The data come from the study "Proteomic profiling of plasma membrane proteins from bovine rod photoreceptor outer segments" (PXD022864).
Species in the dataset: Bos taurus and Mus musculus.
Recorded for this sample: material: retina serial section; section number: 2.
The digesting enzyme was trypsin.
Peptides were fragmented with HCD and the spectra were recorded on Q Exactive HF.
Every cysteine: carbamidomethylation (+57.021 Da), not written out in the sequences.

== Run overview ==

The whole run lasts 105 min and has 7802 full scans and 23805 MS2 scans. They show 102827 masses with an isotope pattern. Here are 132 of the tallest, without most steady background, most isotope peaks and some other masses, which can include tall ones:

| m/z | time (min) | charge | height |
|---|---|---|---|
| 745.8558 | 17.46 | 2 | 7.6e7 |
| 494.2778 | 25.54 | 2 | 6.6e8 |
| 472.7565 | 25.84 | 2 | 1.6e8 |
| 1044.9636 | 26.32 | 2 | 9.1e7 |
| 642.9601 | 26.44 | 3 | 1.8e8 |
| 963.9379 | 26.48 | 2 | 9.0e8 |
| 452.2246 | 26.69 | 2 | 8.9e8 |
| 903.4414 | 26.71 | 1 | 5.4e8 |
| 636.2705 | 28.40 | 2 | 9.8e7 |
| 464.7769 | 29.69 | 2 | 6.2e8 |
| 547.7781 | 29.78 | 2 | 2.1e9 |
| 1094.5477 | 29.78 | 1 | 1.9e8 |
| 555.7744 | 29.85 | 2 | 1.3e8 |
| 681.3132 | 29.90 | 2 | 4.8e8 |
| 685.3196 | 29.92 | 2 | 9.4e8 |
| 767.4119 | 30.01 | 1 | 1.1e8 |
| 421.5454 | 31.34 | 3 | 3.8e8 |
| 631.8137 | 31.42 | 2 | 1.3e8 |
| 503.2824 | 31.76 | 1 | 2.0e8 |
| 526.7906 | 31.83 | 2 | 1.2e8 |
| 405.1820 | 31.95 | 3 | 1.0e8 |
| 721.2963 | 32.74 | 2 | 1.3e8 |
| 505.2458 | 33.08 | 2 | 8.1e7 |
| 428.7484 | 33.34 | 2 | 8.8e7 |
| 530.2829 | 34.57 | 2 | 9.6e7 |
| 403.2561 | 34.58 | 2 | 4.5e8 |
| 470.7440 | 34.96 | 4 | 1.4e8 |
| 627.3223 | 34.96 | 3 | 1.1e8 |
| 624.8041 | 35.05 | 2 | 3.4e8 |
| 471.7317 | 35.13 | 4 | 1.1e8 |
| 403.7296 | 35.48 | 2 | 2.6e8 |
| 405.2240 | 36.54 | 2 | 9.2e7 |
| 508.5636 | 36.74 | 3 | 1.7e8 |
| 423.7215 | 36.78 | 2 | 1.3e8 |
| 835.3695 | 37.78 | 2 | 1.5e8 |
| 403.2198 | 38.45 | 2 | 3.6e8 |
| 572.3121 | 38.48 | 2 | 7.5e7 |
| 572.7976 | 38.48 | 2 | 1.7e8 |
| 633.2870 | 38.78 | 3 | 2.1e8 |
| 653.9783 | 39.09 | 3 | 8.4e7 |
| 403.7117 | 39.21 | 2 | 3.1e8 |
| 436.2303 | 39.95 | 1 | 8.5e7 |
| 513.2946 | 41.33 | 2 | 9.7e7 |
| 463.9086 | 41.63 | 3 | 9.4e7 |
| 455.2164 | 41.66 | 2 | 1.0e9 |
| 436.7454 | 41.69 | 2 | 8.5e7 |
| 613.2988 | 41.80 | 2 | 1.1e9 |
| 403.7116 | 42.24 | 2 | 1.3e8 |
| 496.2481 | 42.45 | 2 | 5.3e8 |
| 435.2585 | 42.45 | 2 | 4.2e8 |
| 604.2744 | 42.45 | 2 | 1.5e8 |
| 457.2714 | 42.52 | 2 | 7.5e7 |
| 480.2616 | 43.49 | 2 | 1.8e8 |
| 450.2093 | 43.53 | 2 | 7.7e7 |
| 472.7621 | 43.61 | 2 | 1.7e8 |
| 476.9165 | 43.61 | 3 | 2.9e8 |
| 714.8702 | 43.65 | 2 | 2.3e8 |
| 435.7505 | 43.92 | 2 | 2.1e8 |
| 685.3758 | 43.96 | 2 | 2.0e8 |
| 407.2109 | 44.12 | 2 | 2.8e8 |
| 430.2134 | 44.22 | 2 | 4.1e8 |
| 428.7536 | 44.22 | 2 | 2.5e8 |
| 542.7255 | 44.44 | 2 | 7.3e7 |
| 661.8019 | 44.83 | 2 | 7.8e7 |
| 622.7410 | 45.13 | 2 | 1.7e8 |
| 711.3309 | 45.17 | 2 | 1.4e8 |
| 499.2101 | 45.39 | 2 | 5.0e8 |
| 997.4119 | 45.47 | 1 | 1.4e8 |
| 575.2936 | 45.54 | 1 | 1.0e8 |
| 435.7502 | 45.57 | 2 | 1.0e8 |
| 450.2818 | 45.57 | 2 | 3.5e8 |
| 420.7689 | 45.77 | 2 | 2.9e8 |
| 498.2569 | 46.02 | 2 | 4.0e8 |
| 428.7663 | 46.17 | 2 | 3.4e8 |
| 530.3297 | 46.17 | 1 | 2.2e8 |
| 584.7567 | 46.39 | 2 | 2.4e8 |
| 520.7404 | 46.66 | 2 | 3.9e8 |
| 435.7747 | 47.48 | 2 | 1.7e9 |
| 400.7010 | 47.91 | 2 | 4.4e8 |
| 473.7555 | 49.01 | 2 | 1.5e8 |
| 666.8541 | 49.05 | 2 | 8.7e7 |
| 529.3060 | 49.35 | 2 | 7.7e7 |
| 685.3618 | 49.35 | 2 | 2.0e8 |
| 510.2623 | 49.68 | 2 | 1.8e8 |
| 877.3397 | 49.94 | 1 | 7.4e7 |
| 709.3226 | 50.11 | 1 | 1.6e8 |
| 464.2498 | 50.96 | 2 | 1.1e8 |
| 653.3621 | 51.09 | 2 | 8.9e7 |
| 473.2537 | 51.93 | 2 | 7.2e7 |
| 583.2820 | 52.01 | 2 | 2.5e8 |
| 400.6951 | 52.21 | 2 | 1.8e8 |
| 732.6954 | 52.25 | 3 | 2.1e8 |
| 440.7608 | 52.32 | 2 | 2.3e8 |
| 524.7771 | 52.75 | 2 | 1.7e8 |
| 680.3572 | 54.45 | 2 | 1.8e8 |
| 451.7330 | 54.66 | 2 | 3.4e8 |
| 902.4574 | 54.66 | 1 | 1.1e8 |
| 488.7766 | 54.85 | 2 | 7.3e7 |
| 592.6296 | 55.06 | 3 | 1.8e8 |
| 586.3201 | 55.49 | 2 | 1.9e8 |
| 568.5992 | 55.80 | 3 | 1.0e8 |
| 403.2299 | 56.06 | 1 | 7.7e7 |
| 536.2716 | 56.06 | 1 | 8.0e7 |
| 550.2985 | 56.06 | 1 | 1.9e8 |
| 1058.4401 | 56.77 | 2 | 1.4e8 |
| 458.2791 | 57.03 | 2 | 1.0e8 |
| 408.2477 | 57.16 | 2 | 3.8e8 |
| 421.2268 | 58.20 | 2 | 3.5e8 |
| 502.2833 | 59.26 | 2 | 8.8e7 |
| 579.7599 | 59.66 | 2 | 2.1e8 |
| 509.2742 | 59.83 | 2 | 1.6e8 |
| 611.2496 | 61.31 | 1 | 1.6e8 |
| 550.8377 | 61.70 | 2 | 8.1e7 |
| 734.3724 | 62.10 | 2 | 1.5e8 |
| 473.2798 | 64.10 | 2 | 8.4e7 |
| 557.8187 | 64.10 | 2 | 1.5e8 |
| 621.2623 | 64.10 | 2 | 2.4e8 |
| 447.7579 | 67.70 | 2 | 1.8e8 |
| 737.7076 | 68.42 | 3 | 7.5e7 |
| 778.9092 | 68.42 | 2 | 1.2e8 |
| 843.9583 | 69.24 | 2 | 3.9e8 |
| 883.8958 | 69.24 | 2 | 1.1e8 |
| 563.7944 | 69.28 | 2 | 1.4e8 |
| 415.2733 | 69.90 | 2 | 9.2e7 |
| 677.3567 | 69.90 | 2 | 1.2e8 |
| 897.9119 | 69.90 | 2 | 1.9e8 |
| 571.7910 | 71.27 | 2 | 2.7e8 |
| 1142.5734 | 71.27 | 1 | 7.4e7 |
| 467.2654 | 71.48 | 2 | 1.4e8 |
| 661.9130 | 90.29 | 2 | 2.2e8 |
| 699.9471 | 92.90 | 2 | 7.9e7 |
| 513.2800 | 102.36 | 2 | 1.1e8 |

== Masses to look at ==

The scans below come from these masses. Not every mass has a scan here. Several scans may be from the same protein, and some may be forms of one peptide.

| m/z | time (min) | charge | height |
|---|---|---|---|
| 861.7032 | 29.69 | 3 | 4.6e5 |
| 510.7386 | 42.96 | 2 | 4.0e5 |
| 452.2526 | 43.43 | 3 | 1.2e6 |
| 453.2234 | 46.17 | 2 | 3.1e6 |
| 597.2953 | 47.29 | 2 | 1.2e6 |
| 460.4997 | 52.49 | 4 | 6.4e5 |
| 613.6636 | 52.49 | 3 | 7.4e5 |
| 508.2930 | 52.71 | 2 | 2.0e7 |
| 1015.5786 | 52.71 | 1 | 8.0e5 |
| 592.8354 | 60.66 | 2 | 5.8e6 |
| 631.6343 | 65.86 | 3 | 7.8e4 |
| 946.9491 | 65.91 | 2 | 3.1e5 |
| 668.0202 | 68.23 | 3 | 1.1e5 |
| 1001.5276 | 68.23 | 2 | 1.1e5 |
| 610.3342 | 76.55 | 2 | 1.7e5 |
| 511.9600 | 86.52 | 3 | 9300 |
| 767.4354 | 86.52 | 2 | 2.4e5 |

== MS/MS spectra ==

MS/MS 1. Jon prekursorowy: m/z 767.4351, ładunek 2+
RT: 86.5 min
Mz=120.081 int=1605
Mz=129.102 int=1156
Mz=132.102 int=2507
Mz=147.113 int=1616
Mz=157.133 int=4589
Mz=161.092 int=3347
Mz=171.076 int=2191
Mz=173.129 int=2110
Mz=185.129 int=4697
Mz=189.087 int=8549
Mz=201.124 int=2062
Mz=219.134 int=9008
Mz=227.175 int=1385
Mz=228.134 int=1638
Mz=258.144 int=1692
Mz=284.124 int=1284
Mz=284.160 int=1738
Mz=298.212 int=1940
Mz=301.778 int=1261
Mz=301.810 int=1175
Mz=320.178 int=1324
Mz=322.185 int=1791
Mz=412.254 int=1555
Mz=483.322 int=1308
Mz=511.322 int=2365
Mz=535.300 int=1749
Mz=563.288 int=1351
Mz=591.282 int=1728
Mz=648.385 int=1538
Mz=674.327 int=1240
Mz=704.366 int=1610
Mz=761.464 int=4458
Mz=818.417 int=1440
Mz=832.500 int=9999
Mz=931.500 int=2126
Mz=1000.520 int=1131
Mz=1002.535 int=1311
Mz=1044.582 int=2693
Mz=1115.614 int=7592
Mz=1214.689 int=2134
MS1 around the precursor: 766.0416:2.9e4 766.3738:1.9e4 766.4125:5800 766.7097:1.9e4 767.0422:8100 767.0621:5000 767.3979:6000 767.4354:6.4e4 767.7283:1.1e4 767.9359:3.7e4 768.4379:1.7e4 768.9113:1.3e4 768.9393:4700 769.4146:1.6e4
Identified fragments: {"132.10": "y(1)+ +L", "219.13": "y(2)+ +S", "320.18": "y(3)+ +T", "185.13": "b(2)+ +AL", "298.21": "b(3)+ +L", "412.25": "b(4)+ +N", "511.32": "b(5)+ +V", "761.46": "b(7)+ +IH", "832.50": "b(8)+ +A", "1044.58": "b(10)+ +PD", "1115.61": "b(11)+ +A", "1214.69": "b(12)+ +V", "201.12": "y(2)-H2O+", "157.13": "a(2)+", "161.09": "int TS-CO", "171.08": "int TS-H2O", "189.09": "int TS", "227.18": "int LL", "228.13": "int LN", "284.12": "int APD", "322.19": "int IHA"}
Best candidate: ALLNVIHAPDAVTSL [99%]
Protein: BBSome complex member BBS1 (Bbs1, Q3V3N7)

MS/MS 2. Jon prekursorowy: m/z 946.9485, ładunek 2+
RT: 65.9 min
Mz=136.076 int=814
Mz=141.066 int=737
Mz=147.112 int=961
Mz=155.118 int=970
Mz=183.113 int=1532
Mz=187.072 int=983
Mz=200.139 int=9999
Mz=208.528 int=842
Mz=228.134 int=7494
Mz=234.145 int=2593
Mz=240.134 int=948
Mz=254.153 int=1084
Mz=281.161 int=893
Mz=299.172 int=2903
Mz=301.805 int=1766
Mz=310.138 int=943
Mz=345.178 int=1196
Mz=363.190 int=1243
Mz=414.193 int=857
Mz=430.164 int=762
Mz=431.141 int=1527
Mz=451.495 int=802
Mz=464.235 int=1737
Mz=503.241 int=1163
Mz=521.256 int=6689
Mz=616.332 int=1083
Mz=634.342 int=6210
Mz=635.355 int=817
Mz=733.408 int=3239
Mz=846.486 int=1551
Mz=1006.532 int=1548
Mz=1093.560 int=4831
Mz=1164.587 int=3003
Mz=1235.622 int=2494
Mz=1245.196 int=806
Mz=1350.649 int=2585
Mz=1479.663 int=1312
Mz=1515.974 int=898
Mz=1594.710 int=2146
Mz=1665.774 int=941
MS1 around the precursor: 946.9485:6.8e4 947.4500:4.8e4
Identified fragments: {"147.11": "y(1)+ +K", "234.15": "y(2)+ +S", "363.19": "y(3)+ +E", "464.24": "y(4)+ +T", "521.26": "y(5)+ +G", "634.34": "y(6)+ +L", "733.41": "y(7)+ +V", "846.49": "y(8)+ +L", "1006.53": "y(9)+ +C", "1093.56": "y(10)+ +S", "1164.59": "y(11)+ +A", "1235.62": "y(12)+ +A", "1350.65": "y(13)+ +D", "1594.71": "y(15)+ +DE", "1665.77": "y(16)+ +A", "228.13": "b(2)+ +NL", "299.17": "b(3)+ +A", "414.19": "b(4)+ +D", "345.18": "y(3)-H2O+", "503.24": "y(5)-H2O+", "616.33": "y(6)-H2O+", "281.16": "b(3)-H2O+", "200.14": "a(2)+", "187.07": "int AD", "431.14": "int ADED"}
Best candidate: NLADEDAASCLVLGTESK [99%]
Protein: BBSome complex member BBS1 (Bbs1, Q3V3N7)

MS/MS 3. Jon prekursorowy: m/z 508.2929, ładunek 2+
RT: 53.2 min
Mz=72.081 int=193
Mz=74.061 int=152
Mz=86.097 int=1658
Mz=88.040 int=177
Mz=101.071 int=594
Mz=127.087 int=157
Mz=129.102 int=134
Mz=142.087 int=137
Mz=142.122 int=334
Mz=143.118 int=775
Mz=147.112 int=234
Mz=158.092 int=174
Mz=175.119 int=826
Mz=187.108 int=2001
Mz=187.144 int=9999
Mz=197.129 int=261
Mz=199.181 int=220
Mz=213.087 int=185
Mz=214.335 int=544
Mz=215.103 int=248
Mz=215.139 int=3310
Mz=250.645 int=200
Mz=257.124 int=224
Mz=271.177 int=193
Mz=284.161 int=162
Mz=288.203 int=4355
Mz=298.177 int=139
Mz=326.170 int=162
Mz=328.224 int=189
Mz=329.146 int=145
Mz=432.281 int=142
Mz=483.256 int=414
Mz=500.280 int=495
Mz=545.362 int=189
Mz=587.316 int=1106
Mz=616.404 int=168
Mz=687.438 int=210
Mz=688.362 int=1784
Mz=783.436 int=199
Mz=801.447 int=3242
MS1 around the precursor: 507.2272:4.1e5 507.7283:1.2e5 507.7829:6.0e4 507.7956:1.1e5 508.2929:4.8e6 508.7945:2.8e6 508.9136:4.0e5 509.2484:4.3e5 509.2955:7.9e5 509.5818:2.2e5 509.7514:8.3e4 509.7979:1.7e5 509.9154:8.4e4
Identified fragments: {"175.12": "y(1)+ +R", "288.20": "y(2)+ +L", "500.28": "y(4)+ +PD", "250.65": "y(4)++", "587.32": "y(5)+ +S", "688.36": "y(6)+ +T", "801.45": "y(7)+ +L", "215.14": "b(2)+ +TI", "328.22": "b(3)+ +L", "158.09": "y(1)-NH3+", "271.18": "y(2)-NH3+", "483.26": "y(4)-NH3+", "783.44": "y(7)-H2O+", "197.13": "b(2)-H2O+", "74.06": "a(1)+", "187.14": "a(2)+", "213.09": "int PD", "326.17": "int PDL", "86.10": "imm(L/I)", "88.04": "imm(D)"}
Best candidate: TILTSPDLR [99%]
Protein: Aspartate aminotransferase, mitochondrial (Got2, P05202)

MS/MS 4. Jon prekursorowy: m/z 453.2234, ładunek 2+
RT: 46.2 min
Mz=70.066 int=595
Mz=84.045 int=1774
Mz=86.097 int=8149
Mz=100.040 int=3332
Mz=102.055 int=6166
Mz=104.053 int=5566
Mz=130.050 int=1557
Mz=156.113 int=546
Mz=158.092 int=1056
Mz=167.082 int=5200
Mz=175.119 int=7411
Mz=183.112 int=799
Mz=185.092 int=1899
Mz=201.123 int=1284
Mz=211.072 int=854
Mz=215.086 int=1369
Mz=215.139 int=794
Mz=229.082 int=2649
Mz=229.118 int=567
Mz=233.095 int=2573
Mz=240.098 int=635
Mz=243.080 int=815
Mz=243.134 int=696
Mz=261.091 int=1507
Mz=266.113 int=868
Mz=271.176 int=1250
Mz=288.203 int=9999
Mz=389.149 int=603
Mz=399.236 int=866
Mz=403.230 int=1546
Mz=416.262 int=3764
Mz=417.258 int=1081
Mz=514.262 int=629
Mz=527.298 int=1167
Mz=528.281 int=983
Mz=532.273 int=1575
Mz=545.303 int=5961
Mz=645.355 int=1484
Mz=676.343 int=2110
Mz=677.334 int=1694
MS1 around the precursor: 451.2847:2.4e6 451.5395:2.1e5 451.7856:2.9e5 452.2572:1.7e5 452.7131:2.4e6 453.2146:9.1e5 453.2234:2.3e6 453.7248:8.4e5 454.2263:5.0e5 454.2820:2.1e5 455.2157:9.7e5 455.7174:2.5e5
Identified fragments: {"175.12": "y(1)+ +R", "288.20": "y(2)+ +I", "403.23": "y(3)+ +D", "532.27": "y(4)+ +E", "645.36": "y(5)+ +L", "261.09": "b(2)+ +EM", "158.09": "y(1)-NH3+", "271.18": "y(2)-NH3+", "514.26": "y(4)-H2O+", "243.08": "b(2)-H2O+", "102.06": "a(1)+", "233.10": "a(2)+", "201.12": "int DI-CO", "215.14": "int LE-CO", "229.12": "int DI", "243.13": "int LE", "84.05": "imm(E-H2O)", "86.10": "imm(L/I)", "104.05": "imm(M)"}
Best candidate: EMLEDIR [99%]
Protein: BBSome complex member BBS1 (Bbs1, Q3V3N7)

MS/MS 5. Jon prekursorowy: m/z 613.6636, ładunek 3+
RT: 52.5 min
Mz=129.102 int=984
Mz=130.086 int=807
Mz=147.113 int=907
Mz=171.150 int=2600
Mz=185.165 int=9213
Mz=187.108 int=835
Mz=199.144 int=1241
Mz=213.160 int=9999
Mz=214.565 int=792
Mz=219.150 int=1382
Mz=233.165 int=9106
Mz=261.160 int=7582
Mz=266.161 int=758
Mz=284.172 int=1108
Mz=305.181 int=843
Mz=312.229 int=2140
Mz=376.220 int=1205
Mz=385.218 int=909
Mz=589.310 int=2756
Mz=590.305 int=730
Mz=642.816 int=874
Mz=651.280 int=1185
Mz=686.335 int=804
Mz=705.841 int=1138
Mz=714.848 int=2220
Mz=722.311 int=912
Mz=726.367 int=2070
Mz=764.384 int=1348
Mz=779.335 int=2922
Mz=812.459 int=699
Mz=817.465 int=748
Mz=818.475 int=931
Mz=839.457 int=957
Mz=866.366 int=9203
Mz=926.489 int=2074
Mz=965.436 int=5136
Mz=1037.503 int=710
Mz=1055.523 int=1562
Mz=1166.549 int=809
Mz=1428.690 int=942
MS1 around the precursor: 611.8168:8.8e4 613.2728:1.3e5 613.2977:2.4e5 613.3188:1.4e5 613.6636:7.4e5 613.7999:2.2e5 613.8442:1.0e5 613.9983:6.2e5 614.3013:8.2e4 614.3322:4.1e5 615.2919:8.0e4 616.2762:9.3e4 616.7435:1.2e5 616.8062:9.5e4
Identified fragments: {"147.11": "y(1)+ +K", "284.17": "y(2)+ +H", "385.22": "y(3)+ +T", "589.31": "y(5)+ +GF", "726.37": "y(6)+ +H", "839.46": "y(7)+ +L", "926.49": "y(8)+ +S", "1055.52": "y(9)+ +E", "642.82": "y(11)++ +TQ", "686.34": "y(12)++ +S", "1428.69": "y(13)+ +G", "714.85": "y(13)++", "764.38": "y(14)++ +V", "213.16": "b(2)+ +VL", "312.23": "b(3)+ +V", "129.10": "y(1)-H2O+", "130.09": "y(1)-NH3+", "266.16": "y(2)-H2O+", "1037.50": "y(9)-H2O+", "1166.55": "y(10)-NH3+", "705.84": "y(13)-H2O++", "185.17": "a(2)+", "171.15": "int VV-CO", "199.14": "int VV"}
Best candidate: VLVVGSTQESLHGFTHK [99%]
Protein: BBSome complex member BBS1 (Bbs1, Q3V3N7)
Probable second peptide in the scan: LFVSGACDASAK (2+, m/z 613.30): b(2)+ 261.16, y(3)+ 305.18, y(4)+ 376.22, y(6)+ 651.28, y(7)+ 722.31, y(8)+ 779.34, y(9)+ 866.37, y(10)+ 965.44

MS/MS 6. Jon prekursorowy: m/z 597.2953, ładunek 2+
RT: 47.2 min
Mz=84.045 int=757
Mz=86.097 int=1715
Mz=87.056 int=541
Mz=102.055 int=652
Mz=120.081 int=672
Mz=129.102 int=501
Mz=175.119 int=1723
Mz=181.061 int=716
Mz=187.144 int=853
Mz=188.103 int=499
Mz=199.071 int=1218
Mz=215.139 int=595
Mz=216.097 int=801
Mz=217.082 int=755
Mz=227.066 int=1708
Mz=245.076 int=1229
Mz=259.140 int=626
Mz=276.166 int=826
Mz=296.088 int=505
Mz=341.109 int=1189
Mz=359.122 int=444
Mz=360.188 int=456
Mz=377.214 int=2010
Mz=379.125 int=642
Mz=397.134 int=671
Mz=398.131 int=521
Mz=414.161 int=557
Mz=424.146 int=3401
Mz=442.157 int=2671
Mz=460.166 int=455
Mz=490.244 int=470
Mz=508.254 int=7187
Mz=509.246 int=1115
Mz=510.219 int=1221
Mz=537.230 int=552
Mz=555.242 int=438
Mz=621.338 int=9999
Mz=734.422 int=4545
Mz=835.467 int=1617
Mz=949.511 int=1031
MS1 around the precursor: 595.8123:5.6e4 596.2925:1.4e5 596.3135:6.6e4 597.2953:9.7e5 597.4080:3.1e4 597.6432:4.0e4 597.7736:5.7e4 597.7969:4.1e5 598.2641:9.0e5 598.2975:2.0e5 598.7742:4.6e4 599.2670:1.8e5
Identified fragments: {"175.12": "y(1)+ +R", "276.17": "y(2)+ +T", "377.21": "y(3)+ +T", "508.25": "y(4)+ +M", "621.34": "y(5)+ +I", "734.42": "y(6)+ +L", "835.47": "y(7)+ +T", "949.51": "y(8)+ +N", "245.08": "b(2)+ +ED", "359.12": "b(3)+ +N", "460.17": "b(4)+ +T", "259.14": "y(2)-NH3+", "360.19": "y(3)-NH3+", "490.24": "y(4)-H2O+", "227.07": "b(2)-H2O+", "341.11": "b(3)-H2O+", "442.16": "b(4)-H2O+", "555.24": "b(5)-H2O+", "102.06": "a(1)+", "217.08": "a(2)+", "187.14": "int TL-CO", "188.10": "int NT-CO", "215.14": "int TL", "216.10": "int NT", "84.05": "imm(E-H2O)", "86.10": "imm(L/I)", "87.06": "imm(N)"}
Best candidate: EDNTLIMTTR [99%]
Protein: BBSome complex member BBS1 (Bbs1, Q3V3N7)

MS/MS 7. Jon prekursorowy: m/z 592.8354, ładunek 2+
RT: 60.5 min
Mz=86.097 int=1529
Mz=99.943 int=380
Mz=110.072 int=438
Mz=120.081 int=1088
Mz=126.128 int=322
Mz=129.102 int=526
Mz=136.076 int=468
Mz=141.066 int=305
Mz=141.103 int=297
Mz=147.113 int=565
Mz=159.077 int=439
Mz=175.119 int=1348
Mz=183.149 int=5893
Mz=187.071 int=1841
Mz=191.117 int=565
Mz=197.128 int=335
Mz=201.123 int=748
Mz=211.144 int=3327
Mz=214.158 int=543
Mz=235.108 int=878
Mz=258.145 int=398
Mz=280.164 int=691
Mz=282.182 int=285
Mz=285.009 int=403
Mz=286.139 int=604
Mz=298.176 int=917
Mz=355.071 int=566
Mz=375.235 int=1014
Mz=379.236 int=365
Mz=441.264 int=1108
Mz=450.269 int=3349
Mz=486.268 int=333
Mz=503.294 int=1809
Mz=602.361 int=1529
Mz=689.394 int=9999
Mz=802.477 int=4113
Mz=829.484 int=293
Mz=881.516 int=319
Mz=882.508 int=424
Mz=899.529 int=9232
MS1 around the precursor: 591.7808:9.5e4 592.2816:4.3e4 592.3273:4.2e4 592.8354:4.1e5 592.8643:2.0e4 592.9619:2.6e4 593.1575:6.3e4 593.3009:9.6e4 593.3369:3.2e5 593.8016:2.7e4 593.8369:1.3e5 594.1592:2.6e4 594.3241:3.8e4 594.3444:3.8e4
Identified fragments: {"175.12": "y(1)+ +R", "375.24": "y(3)+ +SL", "503.29": "y(4)+ +Q", "602.36": "y(5)+ +V", "689.39": "y(6)+ +S", "802.48": "y(7)+ +L", "899.53": "y(8)+ +P", "450.27": "y(8)++", "187.07": "b(2)+ +AD", "286.14": "b(3)+ +V", "486.27": "y(4)-NH3+", "881.52": "y(8)-H2O+", "882.51": "y(8)-NH3+", "441.26": "y(8)-H2O++", "159.08": "a(2)+", "258.15": "a(3)+", "183.15": "int PL-CO", "197.13": "int VP", "201.12": "int LS", "211.14": "int PL", "280.16": "int PLS-H2O", "298.18": "int PLS", "86.10": "imm(L/I)"}
Best candidate: ADVPLSVQSLR [99%]
Protein: BBSome complex member BBS1 (Bbs1, Q3V3N7)

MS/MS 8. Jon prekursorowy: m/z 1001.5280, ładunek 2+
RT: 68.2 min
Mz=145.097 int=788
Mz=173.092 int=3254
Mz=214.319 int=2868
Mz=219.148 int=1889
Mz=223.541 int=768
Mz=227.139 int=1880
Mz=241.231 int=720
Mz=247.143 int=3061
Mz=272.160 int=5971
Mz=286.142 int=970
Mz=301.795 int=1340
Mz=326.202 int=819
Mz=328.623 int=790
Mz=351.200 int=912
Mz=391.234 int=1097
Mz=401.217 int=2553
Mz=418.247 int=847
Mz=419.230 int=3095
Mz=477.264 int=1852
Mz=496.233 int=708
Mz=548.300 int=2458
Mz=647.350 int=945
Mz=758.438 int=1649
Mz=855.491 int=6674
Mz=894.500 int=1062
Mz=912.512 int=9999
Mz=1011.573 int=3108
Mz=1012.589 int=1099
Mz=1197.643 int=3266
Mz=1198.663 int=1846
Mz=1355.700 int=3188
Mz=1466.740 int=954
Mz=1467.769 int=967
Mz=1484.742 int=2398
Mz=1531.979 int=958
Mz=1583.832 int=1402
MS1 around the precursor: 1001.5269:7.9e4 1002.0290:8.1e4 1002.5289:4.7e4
Identified fragments: {"477.26": "y(4)+", "548.30": "y(5)+ +A", "758.44": "y(7)+ +PL", "855.49": "y(8)+ +P", "912.51": "y(9)+ +G", "1011.57": "y(10)+ +V", "1197.64": "y(12)+ +GE", "1355.70": "y(14)+ +GT", "1484.74": "y(15)+ +E", "1583.83": "y(16)+ +V", "173.09": "b(2)+ +TA", "272.16": "b(3)+ +V", "419.23": "b(4)+ +F", "647.35": "b(6)+ +VE", "894.50": "y(9)-H2O+", "1466.74": "y(15)-H2O+", "401.22": "b(4)-H2O+", "145.10": "a(2)+", "391.23": "a(4)+", "219.15": "int VF-CO", "247.14": "int VF", "351.20": "int VGPP"}
Best candidate: TAVFVEGTGEVGPPLAQTTK [99%]
Protein: BBSome complex member BBS1 (Bbs1, Q3V3N7)

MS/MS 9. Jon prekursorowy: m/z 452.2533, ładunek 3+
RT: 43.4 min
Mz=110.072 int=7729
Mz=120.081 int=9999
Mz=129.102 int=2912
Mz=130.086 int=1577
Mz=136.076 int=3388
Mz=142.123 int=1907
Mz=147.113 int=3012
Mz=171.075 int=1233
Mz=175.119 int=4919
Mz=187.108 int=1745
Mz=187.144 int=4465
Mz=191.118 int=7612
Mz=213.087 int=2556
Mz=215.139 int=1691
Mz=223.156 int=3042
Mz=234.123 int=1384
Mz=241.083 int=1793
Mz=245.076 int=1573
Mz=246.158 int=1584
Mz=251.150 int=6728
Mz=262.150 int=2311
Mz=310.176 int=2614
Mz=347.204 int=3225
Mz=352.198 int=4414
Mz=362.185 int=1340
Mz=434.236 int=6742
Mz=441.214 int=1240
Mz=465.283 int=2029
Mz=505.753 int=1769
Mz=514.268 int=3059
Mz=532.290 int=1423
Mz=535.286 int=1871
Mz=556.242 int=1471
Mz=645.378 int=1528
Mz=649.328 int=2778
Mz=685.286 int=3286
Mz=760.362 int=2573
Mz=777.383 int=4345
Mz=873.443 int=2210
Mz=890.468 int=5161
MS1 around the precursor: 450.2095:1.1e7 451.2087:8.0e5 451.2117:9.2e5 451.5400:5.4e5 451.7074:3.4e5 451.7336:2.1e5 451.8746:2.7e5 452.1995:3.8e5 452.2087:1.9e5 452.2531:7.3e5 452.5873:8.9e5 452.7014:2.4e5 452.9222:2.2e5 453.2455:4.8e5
Identified fragments: {"175.12": "y(1)+ +R", "246.16": "y(2)+ +A", "347.20": "y(3)+ +T", "434.24": "y(4)+ +S", "535.29": "y(5)+ +T", "649.33": "y(6)+ +N", "777.38": "y(7)+ +Q", "890.47": "y(8)+ +L", "514.27": "y(9)++ +H", "215.14": "b(2)+ +LT", "465.28": "b(4)+ +LH", "760.36": "y(7)-NH3+", "873.44": "y(8)-NH3+", "505.75": "y(9)-NH3++", "187.14": "a(2)+", "223.16": "int LH-CO", "251.15": "int LH", "352.20": "int TLH", "110.07": "imm(H)"}
Best candidate: LTLHLQNTSTAR [99%]
Protein: BBSome complex member BBS1 (Bbs1, Q3V3N7)

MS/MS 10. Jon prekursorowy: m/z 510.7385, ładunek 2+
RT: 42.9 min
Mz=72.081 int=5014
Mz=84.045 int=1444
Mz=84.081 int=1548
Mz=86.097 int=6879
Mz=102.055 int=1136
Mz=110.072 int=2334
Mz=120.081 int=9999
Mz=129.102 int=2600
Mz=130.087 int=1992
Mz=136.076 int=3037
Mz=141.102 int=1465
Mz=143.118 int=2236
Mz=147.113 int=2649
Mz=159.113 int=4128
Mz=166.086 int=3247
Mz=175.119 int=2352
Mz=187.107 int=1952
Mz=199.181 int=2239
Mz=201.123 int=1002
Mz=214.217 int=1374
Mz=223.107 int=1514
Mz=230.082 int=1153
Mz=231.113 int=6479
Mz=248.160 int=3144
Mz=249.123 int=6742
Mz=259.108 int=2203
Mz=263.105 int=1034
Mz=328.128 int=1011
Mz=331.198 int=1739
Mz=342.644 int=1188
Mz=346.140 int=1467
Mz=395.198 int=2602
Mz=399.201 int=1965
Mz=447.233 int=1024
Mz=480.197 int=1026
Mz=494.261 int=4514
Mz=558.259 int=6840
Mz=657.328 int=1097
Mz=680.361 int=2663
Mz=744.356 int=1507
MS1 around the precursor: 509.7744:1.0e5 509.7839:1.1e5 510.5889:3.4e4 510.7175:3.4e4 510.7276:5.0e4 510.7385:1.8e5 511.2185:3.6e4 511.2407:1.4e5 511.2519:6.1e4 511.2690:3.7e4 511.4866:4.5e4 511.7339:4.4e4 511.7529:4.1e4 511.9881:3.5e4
Identified fragments: {"147.11": "y(1)+ +K", "248.16": "y(2)+ +T", "395.20": "y(3)+ +M[+15.9949]", "558.26": "y(4)+ +Y", "657.33": "y(5)+ +V", "744.36": "y(6)+ +S", "129.10": "y(1)-H2O+", "130.09": "y(1)-NH3+", "331.20": "y(3)-CH4SO+", "494.26": "y(4)-CH4SO+", "680.36": "y(6)-CH4SO+", "259.11": "b(2)-H2O+", "346.14": "b(3)-H2O+", "102.06": "a(1)+", "249.12": "a(2)+", "159.11": "int SV-CO", "187.11": "int SV", "72.08": "imm(V)", "84.05": "imm(E-H2O)", "84.08": "imm(K-NH3)", "120.08": "imm(F)", "136.08": "imm(Y)"}
Best candidate: EFSVYM[+15.9949]TK [99%]
Protein: Aspartate aminotransferase, mitochondrial (Got2, P05202)

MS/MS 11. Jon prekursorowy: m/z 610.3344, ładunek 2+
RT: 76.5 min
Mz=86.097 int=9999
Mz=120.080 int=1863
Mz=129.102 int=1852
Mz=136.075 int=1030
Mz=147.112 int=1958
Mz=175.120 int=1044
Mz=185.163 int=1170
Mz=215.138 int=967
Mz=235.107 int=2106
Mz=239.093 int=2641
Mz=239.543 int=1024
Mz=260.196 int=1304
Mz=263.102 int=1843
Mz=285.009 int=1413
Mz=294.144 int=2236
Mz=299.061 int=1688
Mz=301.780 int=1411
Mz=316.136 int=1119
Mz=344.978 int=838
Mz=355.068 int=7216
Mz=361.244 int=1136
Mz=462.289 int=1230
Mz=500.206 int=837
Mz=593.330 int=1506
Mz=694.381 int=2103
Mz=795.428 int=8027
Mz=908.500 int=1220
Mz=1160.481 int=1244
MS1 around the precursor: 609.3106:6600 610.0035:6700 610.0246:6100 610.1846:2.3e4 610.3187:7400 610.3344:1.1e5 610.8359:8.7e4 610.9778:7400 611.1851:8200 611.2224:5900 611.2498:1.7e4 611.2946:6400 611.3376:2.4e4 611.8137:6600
Identified fragments: {"147.11": "y(1)+ +K", "260.20": "y(2)+ +L", "361.24": "y(3)+ +T", "462.29": "y(4)+ +T", "593.33": "y(5)+ +M", "694.38": "y(6)+ +T", "795.43": "y(7)+ +T", "908.50": "y(8)+ +I", "129.10": "y(1)-H2O+", "294.14": "b(3)-H2O+", "215.14": "int IT", "86.10": "imm(L/I)"}
Best candidate: [-17.0265]-QTVITTMTTLK [99%]
Protein: BBSome complex member BBS1 (Bbs1, Q3V3N7)

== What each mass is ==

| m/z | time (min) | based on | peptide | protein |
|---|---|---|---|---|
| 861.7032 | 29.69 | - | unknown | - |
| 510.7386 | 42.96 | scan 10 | EFSVYM[+15.9949]TK | Got2 |
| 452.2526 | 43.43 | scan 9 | LTLHLQNTSTAR | Bbs1 |
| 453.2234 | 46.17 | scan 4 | EMLEDIR | Bbs1 |
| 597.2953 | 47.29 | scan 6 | EDNTLIMTTR | Bbs1 |
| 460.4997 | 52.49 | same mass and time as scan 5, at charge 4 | VLVVGSTQESLHGFTHK | Bbs1 |
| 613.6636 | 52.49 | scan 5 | VLVVGSTQESLHGFTHK | Bbs1 |
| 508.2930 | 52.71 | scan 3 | TILTSPDLR | Got2 |
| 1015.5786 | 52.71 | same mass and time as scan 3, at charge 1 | TILTSPDLR | Got2 |
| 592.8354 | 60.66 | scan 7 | ADVPLSVQSLR | Bbs1 |
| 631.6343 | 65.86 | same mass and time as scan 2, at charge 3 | NLADEDAASCLVLGTESK | Bbs1 |
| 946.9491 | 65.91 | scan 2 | NLADEDAASCLVLGTESK | Bbs1 |
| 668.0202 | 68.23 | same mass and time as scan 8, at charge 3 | TAVFVEGTGEVGPPLAQTTK | Bbs1 |
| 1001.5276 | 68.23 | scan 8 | TAVFVEGTGEVGPPLAQTTK | Bbs1 |
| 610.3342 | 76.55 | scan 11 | [-17.0265]-QTVITTMTTLK | Bbs1 |
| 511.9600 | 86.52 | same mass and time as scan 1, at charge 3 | ALLNVIHAPDAVTSL | Bbs1 |
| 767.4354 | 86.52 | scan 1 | ALLNVIHAPDAVTSL | Bbs1 |

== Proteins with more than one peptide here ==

- Scans 1, 2, 4, 5, 6, 7, 8, 9 and 11: 9 peptides of BBSome complex member BBS1 (Bbs1, Q3V3N7). These scans cover residues 154-160, 163-173, 197-207, 209-226, 301-317, 362-376, 384-393, 405-424 and 501-512 of its 593 residues.
- Scans 3 and 10: 2 peptides of Aspartate aminotransferase, mitochondrial (Got2, P05202). These scans cover residues 329-337 and 397-404 of its 430 residues.